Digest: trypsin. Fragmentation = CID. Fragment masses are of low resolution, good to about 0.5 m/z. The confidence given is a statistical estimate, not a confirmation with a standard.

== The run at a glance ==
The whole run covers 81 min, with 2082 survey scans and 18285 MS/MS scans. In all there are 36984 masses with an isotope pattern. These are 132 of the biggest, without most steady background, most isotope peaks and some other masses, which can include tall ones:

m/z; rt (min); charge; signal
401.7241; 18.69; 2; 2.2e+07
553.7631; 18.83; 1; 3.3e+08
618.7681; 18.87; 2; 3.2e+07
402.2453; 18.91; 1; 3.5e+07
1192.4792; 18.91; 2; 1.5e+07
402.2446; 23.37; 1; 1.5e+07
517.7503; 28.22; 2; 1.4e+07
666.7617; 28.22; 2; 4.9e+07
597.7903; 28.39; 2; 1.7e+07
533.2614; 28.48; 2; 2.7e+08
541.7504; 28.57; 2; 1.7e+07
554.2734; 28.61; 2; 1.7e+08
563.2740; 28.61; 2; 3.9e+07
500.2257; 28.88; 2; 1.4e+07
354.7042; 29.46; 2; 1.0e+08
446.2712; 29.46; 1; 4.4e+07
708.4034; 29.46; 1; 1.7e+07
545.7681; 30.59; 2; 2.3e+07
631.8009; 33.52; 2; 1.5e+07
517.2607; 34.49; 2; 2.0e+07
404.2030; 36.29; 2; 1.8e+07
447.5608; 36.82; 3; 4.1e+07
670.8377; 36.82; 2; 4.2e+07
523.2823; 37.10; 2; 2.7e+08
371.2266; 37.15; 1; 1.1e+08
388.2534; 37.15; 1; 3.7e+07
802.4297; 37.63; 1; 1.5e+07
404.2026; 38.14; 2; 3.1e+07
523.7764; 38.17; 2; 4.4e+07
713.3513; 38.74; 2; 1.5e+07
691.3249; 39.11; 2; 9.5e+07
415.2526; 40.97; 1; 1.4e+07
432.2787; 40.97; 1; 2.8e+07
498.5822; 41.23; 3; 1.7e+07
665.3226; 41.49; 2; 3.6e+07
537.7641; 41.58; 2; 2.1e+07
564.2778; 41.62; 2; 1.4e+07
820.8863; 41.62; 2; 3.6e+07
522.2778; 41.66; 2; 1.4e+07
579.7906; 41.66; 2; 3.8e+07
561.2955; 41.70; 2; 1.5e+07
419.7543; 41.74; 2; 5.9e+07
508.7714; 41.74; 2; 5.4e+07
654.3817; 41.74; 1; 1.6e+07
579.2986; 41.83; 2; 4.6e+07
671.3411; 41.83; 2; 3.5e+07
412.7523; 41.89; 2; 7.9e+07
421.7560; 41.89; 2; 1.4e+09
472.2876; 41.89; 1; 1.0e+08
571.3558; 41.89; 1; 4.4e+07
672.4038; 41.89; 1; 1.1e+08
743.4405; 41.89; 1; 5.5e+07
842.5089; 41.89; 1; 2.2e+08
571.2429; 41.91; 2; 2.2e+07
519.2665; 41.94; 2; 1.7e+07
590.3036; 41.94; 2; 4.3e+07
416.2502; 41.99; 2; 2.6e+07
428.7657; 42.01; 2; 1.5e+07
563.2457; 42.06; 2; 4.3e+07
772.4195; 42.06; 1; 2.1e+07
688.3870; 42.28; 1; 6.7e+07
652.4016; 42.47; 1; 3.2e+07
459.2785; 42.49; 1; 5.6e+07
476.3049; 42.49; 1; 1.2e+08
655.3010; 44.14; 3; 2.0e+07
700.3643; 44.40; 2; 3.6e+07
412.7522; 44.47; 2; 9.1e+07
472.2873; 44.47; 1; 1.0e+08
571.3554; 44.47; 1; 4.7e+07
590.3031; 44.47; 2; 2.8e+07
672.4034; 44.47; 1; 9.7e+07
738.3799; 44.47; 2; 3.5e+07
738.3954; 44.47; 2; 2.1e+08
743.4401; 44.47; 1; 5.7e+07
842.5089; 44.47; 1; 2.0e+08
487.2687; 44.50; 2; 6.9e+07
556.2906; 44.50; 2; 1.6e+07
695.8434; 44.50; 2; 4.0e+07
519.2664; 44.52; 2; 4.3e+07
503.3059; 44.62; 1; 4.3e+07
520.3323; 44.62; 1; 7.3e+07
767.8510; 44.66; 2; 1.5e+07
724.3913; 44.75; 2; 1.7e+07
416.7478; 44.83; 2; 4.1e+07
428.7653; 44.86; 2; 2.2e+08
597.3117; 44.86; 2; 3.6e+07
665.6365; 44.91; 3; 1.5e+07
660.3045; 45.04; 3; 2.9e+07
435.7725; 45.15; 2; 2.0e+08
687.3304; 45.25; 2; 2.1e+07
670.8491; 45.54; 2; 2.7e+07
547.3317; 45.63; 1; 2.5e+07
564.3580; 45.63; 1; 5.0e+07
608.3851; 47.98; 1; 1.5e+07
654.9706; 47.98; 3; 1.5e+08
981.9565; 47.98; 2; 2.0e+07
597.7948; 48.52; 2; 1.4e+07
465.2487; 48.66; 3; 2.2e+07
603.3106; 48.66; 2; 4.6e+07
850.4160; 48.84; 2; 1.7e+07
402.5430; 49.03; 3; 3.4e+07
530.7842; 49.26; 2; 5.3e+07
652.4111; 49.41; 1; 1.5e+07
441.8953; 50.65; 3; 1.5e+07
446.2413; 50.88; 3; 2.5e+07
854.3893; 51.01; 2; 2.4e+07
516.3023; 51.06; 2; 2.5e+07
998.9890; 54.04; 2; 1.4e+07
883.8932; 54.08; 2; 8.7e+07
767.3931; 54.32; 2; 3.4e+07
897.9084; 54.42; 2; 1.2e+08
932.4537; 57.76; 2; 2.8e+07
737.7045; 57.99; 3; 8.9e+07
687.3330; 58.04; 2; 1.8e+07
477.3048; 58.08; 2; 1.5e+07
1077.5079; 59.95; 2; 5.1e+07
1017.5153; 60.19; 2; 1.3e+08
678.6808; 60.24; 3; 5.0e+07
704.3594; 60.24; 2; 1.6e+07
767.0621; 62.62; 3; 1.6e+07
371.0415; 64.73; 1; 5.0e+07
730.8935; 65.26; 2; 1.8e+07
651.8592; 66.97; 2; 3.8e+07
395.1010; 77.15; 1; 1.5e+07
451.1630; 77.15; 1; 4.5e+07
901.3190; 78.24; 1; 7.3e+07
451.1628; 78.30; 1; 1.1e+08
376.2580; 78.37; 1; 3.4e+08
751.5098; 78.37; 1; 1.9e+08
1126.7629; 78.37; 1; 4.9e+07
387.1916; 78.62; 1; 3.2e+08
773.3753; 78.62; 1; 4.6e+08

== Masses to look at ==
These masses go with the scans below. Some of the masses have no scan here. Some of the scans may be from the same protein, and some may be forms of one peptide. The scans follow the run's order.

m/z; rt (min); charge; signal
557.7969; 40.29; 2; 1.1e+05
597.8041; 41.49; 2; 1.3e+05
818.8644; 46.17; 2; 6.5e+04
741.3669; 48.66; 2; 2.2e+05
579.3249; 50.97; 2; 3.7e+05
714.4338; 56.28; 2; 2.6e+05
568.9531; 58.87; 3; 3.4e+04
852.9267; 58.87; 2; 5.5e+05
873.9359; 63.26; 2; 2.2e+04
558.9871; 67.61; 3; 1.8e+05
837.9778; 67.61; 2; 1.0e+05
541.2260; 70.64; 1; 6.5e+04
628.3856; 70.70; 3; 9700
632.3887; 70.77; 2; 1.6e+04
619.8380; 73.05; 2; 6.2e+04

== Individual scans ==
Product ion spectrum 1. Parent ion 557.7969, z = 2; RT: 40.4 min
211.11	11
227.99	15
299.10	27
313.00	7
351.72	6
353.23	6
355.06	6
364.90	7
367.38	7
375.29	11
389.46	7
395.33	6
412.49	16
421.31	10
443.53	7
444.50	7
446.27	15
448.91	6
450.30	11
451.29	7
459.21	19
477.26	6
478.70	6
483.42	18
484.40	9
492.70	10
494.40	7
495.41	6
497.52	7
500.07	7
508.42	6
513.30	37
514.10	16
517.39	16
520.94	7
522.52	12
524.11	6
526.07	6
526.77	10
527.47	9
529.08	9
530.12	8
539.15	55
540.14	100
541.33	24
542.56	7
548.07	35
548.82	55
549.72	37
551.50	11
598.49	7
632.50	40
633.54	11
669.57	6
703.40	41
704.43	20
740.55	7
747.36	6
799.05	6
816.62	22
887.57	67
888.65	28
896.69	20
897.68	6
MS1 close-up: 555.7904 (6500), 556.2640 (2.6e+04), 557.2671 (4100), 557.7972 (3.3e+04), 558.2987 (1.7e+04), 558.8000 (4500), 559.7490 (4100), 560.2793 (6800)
Top candidate: VQALADAAREA
Certainty: confident, 99%
Other candidates: none
Assigned peaks:
211.11  b2-NH3
227.99  b2
299.10  b3
375.29  y3
395.33  b4-NH3
412.49  b4
444.50  y9²⁺
446.27  y4
483.42  b5
508.42  y10²⁺
513.30  b10²⁺
517.39  y5
548.82  prec-H2O²⁺
598.49  b6
632.50  y6
633.54  y6+i
669.57  b7
703.40  y7
704.43  y7+i
740.55  b8
816.62  y8
887.57  y9
888.65  y9+i
896.69  b9
897.68  b9+i

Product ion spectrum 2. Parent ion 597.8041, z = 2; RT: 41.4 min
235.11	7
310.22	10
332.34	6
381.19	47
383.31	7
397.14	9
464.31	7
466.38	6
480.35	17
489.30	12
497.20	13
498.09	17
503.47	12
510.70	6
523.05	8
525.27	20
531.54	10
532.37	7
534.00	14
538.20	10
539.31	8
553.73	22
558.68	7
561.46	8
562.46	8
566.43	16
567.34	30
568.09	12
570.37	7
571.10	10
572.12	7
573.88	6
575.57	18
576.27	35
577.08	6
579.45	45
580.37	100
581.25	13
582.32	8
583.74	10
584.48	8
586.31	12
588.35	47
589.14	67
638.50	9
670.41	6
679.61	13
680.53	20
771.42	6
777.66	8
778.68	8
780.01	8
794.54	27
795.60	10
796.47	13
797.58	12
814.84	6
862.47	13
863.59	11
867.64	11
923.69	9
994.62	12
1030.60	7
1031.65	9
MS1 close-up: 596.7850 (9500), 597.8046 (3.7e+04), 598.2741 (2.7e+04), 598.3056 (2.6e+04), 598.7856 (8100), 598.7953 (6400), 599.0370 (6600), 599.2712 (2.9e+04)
Top candidate: EAAENSLVAYK
Certainty: probable, 95%
Other candidates: none
Assigned peaks:
310.22  y2
381.19  y3
383.31  b4-H2O
480.35  y4
497.20  b5-H2O
498.09  y9²⁺
589.14  prec-H2O²⁺
680.53  y6
794.54  y7
795.60  y7+i
796.47  b8-H2O
923.69  y8
994.62  y9
1030.60  b10-H2O
1031.65  b10-NH3

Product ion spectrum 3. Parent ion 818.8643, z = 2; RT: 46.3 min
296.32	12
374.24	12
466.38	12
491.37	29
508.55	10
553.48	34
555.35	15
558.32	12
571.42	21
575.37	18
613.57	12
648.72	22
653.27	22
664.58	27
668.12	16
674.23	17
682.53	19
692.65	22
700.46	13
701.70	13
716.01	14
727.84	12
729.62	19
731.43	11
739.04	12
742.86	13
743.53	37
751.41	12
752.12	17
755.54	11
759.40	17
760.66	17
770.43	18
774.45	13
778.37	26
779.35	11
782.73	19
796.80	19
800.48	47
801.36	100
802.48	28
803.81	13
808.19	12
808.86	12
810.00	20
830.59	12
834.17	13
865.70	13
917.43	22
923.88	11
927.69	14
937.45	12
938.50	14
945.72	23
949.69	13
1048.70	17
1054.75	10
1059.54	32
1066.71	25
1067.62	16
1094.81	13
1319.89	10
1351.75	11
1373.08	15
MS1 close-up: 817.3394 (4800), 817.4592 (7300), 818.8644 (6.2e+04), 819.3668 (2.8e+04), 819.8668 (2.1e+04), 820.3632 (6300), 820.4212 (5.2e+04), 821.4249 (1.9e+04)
Top candidate: ATIDGLENMNSPEM(+15.99)V
Certainty: confident, 99%
Other candidates: none
Assigned peaks:
491.37  y4
553.48  b6-H2O
571.42  b6
682.53  b7-H2O
692.65  y6
700.46  b7
810.00  prec-H2O²⁺
927.69  b9-H2O
937.45  y8
945.72  b9
1059.54  b10
1066.71  y9
1067.62  y9+i
1351.75  y12

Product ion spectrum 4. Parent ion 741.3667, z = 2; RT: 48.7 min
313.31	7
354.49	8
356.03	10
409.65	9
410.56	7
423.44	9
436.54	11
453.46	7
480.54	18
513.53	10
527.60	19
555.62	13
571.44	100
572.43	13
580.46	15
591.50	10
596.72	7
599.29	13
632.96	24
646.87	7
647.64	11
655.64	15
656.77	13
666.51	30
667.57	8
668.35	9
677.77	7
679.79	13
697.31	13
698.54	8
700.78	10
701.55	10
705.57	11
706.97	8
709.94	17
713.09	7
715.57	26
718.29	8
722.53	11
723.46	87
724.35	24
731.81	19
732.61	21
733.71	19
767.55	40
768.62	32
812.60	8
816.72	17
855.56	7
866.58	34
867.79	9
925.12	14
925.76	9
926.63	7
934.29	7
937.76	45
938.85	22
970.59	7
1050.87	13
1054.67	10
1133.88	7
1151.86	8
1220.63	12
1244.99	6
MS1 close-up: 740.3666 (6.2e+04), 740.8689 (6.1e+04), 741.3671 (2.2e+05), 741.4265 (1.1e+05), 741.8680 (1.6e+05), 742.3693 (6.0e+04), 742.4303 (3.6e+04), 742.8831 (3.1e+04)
Top candidate: TN(+0.98)NTLAVTGEAFSR
Certainty: likely, 65%
Other candidates: TNN(+0.98)TLAVTGEAFSR (unlikely, 30%)
Assigned peaks (top candidate):
313.31  b3-H2O
409.65  y3
480.54  y4
527.60  b5-H2O
591.50  y5-H2O
666.51  y6
667.57  y6+i
715.57  b7
732.61  prec-H2O²⁺
767.55  y7
816.72  b8
855.56  b9-H2O
866.58  y8
937.76  y9
938.85  y9+i
1050.87  y10
1133.88  y11-H2O
1151.86  y11
1220.63  b12

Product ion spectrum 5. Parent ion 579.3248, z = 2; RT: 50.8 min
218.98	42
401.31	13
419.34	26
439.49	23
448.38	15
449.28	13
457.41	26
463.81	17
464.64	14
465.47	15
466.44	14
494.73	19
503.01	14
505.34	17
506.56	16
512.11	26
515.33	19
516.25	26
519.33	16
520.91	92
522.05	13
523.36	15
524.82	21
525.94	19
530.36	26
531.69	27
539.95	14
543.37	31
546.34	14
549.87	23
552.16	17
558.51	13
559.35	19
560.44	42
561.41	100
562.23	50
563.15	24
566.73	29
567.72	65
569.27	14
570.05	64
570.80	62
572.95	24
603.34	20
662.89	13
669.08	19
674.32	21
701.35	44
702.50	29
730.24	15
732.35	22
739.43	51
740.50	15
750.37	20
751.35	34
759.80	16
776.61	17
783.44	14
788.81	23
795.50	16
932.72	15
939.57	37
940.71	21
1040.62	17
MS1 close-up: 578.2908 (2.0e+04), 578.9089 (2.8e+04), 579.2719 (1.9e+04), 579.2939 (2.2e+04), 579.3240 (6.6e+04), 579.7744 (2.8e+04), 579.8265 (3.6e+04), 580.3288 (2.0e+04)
Top candidate: ILTEPNASITV
Certainty: possible, 45%
Other candidates: none
Assigned peaks:
218.98  y2
401.31  y4-H2O
419.34  y4
457.41  b4
570.05  prec-H2O²⁺
701.35  y7
739.43  b7
740.50  b7+i
939.57  b9
940.71  b9+i
1040.62  b10

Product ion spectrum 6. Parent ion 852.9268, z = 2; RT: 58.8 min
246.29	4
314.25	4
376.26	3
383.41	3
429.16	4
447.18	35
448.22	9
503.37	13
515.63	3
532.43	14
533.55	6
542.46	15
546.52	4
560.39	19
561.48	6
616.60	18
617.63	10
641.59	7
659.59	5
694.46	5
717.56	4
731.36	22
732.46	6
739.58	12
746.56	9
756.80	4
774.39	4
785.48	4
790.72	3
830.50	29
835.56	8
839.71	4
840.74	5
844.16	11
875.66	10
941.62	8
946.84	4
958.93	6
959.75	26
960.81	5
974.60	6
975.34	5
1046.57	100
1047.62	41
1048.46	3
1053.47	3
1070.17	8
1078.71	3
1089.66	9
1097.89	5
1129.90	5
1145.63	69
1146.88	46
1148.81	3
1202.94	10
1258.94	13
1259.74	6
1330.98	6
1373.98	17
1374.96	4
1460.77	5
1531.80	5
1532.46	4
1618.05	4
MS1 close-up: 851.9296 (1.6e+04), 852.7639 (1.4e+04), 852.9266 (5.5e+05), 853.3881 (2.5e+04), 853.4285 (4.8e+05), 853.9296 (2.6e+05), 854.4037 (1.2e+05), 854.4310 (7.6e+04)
Top candidate: PSFDIVSEVDLQEAR
Certainty: confident, 99%
Other candidates: none
Assigned peaks:
246.29  y2
314.25  b3-H2O
429.16  b4-H2O
447.18  b4
448.22  b4+i
503.37  y4
532.43  a5
542.46  b5-H2O
560.39  b5
561.48  b5+i
616.60  y5
641.59  b6-H2O
659.59  b6
731.36  y6
732.46  y6+i
746.56  b7
830.50  y7
844.16  prec-H2O²⁺
875.66  b8
941.62  y8-H2O
959.75  y8
960.81  y8+i
974.60  b9
1046.57  y9
1047.62  y9+i
1089.66  b10
1145.63  y10
1202.94  b11
1258.94  y11
1259.74  y11+i
1330.98  b12
1373.98  y12
1374.96  y12+i

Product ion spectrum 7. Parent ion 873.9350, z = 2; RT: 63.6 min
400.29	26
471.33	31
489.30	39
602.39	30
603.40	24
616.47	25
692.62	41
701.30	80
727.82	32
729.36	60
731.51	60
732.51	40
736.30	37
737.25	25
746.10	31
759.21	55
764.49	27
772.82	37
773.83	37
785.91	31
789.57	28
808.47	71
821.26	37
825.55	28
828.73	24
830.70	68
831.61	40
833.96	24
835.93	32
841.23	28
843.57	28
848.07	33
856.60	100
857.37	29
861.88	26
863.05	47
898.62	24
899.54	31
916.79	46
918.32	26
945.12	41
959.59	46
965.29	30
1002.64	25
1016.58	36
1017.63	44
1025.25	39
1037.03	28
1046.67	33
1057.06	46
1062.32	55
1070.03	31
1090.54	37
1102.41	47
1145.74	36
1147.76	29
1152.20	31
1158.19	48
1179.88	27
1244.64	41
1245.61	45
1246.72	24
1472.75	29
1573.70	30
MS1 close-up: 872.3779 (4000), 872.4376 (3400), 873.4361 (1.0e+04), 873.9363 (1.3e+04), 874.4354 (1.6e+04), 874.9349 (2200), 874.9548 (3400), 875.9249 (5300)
Against scan 6, the neutral mass is about 42.02 Da heavier. Recurring here: that scan's y5, y6, y7, y8, y9 and y10. Moved by the same mass: that scan's b4 to 489.30, b5 to 602.39, b6 to 701.30, b9 to 1016.58, b11 to 1244.64.
Top candidate: (+42.01)-PSFDIVSEVDLQEAR
Certainty: confident, 99%
Other candidates: none
Assigned peaks:
489.30  b4
602.39  b5
616.47  y5
701.30  b6
731.51  y6
830.70  y7
831.61  y7+i
899.54  b8-H2O
959.59  y8
1016.58  b9
1046.67  y9
1145.74  y10
1244.64  b11

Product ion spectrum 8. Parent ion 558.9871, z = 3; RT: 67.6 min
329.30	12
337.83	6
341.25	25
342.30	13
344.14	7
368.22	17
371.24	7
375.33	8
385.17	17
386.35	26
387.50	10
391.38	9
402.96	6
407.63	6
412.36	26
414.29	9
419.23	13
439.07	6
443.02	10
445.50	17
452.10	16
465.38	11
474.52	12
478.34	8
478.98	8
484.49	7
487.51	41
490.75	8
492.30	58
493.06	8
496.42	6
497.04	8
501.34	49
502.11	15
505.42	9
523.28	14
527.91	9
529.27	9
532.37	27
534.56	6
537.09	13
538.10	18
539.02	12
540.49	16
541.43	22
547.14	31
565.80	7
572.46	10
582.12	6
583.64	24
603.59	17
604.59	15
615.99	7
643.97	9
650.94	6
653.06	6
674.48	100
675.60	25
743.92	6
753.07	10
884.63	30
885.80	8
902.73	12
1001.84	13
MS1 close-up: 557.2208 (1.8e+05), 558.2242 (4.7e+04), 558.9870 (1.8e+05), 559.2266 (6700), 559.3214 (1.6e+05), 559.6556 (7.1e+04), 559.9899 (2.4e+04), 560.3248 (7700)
Top candidate: LGLSLVAM(+15.99)TVAASVQAK
Certainty: confident, 99%
Other candidates: none
Assigned peaks:
337.83  y7²⁺
371.24  b4
445.50  y4
452.10  b9²⁺
484.49  b5
492.30  b10-H2O²⁺
501.34  b10²⁺
532.37  y5
537.09  b11²⁺
547.14  y11²⁺
572.46  b12²⁺
583.64  b6
603.59  y6
615.99  b13²⁺
653.06  y13²⁺
674.48  y7
675.60  y7+i
753.07  y15²⁺
902.73  b9
1001.84  b10

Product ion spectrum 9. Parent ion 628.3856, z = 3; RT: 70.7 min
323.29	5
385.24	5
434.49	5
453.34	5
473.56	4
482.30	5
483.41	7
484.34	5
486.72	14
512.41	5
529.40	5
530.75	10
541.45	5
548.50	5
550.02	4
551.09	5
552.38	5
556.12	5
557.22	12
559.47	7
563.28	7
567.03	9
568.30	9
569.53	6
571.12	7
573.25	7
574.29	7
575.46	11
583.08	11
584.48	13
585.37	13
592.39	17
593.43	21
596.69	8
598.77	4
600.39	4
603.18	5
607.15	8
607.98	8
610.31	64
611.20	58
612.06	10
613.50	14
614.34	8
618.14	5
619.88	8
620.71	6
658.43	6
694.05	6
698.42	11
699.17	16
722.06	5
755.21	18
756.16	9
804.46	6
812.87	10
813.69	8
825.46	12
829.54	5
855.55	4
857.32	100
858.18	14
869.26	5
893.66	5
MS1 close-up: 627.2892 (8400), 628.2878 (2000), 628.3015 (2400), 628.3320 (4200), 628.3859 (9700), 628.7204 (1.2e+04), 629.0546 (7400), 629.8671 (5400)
Top candidate: VAGM(+15.99)LAVGKEVNLVLLLK
Certainty: confident, 99%
Other candidates: none
Assigned peaks:
486.72  b10²⁺ or y4
559.47  b6
585.37  y5 or y10²⁺
593.43  b12²⁺
613.50  y11²⁺
658.43  b7
698.42  y6 or y13²⁺
755.21  y14²⁺
812.87  b16²⁺ or y7
857.32  y16²⁺
869.26  b17²⁺

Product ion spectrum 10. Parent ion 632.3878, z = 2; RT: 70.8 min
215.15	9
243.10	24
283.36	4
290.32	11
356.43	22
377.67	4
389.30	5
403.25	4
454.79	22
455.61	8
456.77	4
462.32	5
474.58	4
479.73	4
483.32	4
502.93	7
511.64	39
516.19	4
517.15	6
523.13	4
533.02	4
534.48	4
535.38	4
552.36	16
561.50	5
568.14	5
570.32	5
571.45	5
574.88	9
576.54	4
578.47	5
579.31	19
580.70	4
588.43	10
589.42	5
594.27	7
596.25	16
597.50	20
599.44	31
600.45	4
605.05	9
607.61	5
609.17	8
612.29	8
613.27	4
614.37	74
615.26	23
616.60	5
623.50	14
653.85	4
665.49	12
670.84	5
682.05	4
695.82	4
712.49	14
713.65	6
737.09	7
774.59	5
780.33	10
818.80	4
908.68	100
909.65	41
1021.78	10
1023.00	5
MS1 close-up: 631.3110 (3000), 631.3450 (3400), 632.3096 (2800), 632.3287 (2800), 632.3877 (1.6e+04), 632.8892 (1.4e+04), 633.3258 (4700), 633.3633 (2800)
Top candidate: IEIPVLPLRDV
Certainty: confident, 99%
Other candidates: none
Assigned peaks:
215.15  a2 or y2-H2O
243.10  b2
356.43  b3
389.30  y3
454.79  y8²⁺
511.64  y9²⁺
534.48  b5-H2O
552.36  b5
599.44  y5
600.45  y5+i
623.50  prec-H2O²⁺
665.49  b6
712.49  y6
713.65  y6+i
908.68  y8
909.65  y8+i
1021.78  y9

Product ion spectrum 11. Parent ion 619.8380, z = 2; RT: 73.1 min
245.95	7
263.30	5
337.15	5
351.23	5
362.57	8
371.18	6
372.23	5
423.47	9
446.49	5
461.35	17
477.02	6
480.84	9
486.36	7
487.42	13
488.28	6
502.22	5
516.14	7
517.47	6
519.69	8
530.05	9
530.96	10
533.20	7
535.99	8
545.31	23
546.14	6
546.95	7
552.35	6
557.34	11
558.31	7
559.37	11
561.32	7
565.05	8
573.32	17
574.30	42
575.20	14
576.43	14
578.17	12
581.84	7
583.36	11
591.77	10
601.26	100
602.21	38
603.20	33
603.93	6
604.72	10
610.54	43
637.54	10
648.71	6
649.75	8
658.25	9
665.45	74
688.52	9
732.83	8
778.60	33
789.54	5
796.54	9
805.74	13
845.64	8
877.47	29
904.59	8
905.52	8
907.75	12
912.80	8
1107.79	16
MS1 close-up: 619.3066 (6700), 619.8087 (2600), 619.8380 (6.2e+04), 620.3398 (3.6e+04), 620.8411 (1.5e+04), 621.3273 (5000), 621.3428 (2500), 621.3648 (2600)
Top candidate: LFAEGFLVTEI
Certainty: probable, 95%
Other candidates: none
Assigned peaks:
461.35  y4 or b4
574.30  y5
575.20  y5+i
610.54  prec-H2O²⁺
665.45  b6
778.60  y7
877.47  b8
907.75  y8
1107.79  b10

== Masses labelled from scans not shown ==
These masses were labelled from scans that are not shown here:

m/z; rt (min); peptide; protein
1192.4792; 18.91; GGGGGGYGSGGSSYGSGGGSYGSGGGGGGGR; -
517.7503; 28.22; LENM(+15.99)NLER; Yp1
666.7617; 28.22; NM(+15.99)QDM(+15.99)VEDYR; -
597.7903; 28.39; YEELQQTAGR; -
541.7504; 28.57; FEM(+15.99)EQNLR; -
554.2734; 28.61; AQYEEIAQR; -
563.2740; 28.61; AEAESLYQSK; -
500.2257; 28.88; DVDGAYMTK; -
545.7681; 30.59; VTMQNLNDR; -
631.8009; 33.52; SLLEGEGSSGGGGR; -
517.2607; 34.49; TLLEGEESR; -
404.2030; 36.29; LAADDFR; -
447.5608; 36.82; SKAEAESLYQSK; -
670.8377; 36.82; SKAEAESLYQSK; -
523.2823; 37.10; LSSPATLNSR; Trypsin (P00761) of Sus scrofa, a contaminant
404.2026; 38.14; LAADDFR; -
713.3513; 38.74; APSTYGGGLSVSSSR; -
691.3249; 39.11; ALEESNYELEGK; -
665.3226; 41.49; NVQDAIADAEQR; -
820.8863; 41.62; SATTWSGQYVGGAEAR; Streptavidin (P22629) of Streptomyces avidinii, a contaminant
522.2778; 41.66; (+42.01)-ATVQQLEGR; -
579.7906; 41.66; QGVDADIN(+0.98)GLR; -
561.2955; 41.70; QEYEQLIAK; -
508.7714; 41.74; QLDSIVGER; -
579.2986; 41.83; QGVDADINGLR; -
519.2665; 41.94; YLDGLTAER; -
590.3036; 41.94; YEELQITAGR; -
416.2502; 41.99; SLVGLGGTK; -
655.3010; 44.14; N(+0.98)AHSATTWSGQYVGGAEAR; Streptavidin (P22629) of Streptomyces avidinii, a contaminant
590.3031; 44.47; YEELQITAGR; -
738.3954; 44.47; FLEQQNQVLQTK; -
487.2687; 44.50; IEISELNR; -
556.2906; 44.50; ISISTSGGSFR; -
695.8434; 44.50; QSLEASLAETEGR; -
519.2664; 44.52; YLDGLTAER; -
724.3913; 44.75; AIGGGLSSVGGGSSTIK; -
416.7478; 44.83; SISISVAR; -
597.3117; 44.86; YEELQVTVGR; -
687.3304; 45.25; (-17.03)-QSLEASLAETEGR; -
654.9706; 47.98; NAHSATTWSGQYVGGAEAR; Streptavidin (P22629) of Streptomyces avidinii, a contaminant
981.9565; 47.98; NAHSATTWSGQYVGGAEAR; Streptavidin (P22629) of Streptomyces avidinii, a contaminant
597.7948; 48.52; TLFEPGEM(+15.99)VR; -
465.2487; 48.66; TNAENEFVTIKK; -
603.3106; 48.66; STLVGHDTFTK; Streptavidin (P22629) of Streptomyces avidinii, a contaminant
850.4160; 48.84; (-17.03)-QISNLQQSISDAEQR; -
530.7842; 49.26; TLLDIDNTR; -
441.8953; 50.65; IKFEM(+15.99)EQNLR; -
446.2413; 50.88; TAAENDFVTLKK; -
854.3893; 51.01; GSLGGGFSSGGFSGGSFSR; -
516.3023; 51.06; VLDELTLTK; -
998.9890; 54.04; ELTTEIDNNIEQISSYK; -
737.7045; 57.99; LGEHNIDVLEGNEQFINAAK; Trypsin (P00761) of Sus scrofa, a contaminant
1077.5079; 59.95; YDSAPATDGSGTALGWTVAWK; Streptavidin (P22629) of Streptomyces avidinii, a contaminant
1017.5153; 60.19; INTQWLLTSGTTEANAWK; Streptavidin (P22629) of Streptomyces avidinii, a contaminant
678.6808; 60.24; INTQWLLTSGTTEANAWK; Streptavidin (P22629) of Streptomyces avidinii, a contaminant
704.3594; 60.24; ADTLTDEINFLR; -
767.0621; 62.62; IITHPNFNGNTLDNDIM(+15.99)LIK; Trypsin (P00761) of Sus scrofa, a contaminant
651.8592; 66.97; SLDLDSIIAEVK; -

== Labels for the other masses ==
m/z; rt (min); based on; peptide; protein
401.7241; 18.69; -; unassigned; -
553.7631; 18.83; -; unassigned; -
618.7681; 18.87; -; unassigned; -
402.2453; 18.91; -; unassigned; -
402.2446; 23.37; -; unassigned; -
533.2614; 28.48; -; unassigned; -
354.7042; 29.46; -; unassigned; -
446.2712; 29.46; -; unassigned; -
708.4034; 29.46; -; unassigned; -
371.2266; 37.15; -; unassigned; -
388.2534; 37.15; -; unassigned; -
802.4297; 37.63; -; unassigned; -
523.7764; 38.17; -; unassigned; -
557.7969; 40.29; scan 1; VQALADAAREA; -
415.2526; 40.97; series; likely a PEG-type polymer or detergent, one of a series 44.026 Da apart in neutral mass; -
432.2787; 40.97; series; likely a PEG-type polymer or detergent, one of a series 44.026 Da apart in neutral mass; -
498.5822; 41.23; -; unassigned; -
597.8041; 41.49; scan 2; EAAENSLVAYK; -
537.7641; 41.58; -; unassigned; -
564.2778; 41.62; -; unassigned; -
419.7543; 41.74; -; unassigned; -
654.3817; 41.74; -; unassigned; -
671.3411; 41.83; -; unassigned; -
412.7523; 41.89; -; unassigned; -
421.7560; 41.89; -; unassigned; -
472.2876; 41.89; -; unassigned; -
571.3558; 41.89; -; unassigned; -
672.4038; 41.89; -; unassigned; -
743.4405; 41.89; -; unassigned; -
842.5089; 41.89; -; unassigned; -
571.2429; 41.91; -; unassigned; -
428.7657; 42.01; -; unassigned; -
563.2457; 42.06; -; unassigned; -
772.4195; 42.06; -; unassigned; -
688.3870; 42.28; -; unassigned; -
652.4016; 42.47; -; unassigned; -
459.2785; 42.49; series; likely a PEG-type polymer or detergent, one of a series 44.026 Da apart in neutral mass; -
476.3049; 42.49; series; likely a PEG-type polymer or detergent, one of a series 44.026 Da apart in neutral mass; -
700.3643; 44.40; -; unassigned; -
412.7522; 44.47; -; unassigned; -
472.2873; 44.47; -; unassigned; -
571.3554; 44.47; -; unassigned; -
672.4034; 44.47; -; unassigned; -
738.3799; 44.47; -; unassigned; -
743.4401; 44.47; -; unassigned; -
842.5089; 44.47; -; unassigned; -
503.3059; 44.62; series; likely a PEG-type polymer or detergent, one of a series 44.026 Da apart in neutral mass; -
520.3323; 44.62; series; likely a PEG-type polymer or detergent, one of a series 44.026 Da apart in neutral mass; -
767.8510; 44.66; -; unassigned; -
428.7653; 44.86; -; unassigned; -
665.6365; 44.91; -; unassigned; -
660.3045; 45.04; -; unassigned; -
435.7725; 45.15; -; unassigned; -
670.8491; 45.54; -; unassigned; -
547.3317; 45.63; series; likely a PEG-type polymer or detergent, one of a series 44.026 Da apart in neutral mass; -
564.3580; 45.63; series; likely a PEG-type polymer or detergent, one of a series 44.026 Da apart in neutral mass; -
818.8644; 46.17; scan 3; ATIDGLENMNSPEM(+15.99)V; -
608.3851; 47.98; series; likely a PEG-type polymer or detergent, one of a series 44.026 Da apart in neutral mass; -
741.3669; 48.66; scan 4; TN(+0.98)NTLAVTGEAFSR (site uncertain); -
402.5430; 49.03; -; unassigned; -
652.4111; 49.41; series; likely a PEG-type polymer or detergent, one of a series 44.026 Da apart in neutral mass; -
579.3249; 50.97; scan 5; ILTEPNASITV (only a guess); -
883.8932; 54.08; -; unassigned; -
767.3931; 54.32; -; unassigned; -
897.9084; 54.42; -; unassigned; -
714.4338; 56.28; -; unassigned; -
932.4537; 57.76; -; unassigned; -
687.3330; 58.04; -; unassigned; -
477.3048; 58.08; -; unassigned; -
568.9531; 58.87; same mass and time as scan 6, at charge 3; PSFDIVSEVDLQEAR; -
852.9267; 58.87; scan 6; PSFDIVSEVDLQEAR; -
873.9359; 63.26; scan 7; (+42.01)-PSFDIVSEVDLQEAR; -
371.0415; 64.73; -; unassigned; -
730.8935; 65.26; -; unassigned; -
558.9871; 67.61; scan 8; LGLSLVAM(+15.99)TVAASVQAK; -
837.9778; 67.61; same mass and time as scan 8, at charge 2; LGLSLVAM(+15.99)TVAASVQAK; -
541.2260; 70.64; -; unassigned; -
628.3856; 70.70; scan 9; VAGM(+15.99)LAVGKEVNLVLLLK; -
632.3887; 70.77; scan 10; IEIPVLPLRDV; -
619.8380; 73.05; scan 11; LFAEGFLVTEI; -
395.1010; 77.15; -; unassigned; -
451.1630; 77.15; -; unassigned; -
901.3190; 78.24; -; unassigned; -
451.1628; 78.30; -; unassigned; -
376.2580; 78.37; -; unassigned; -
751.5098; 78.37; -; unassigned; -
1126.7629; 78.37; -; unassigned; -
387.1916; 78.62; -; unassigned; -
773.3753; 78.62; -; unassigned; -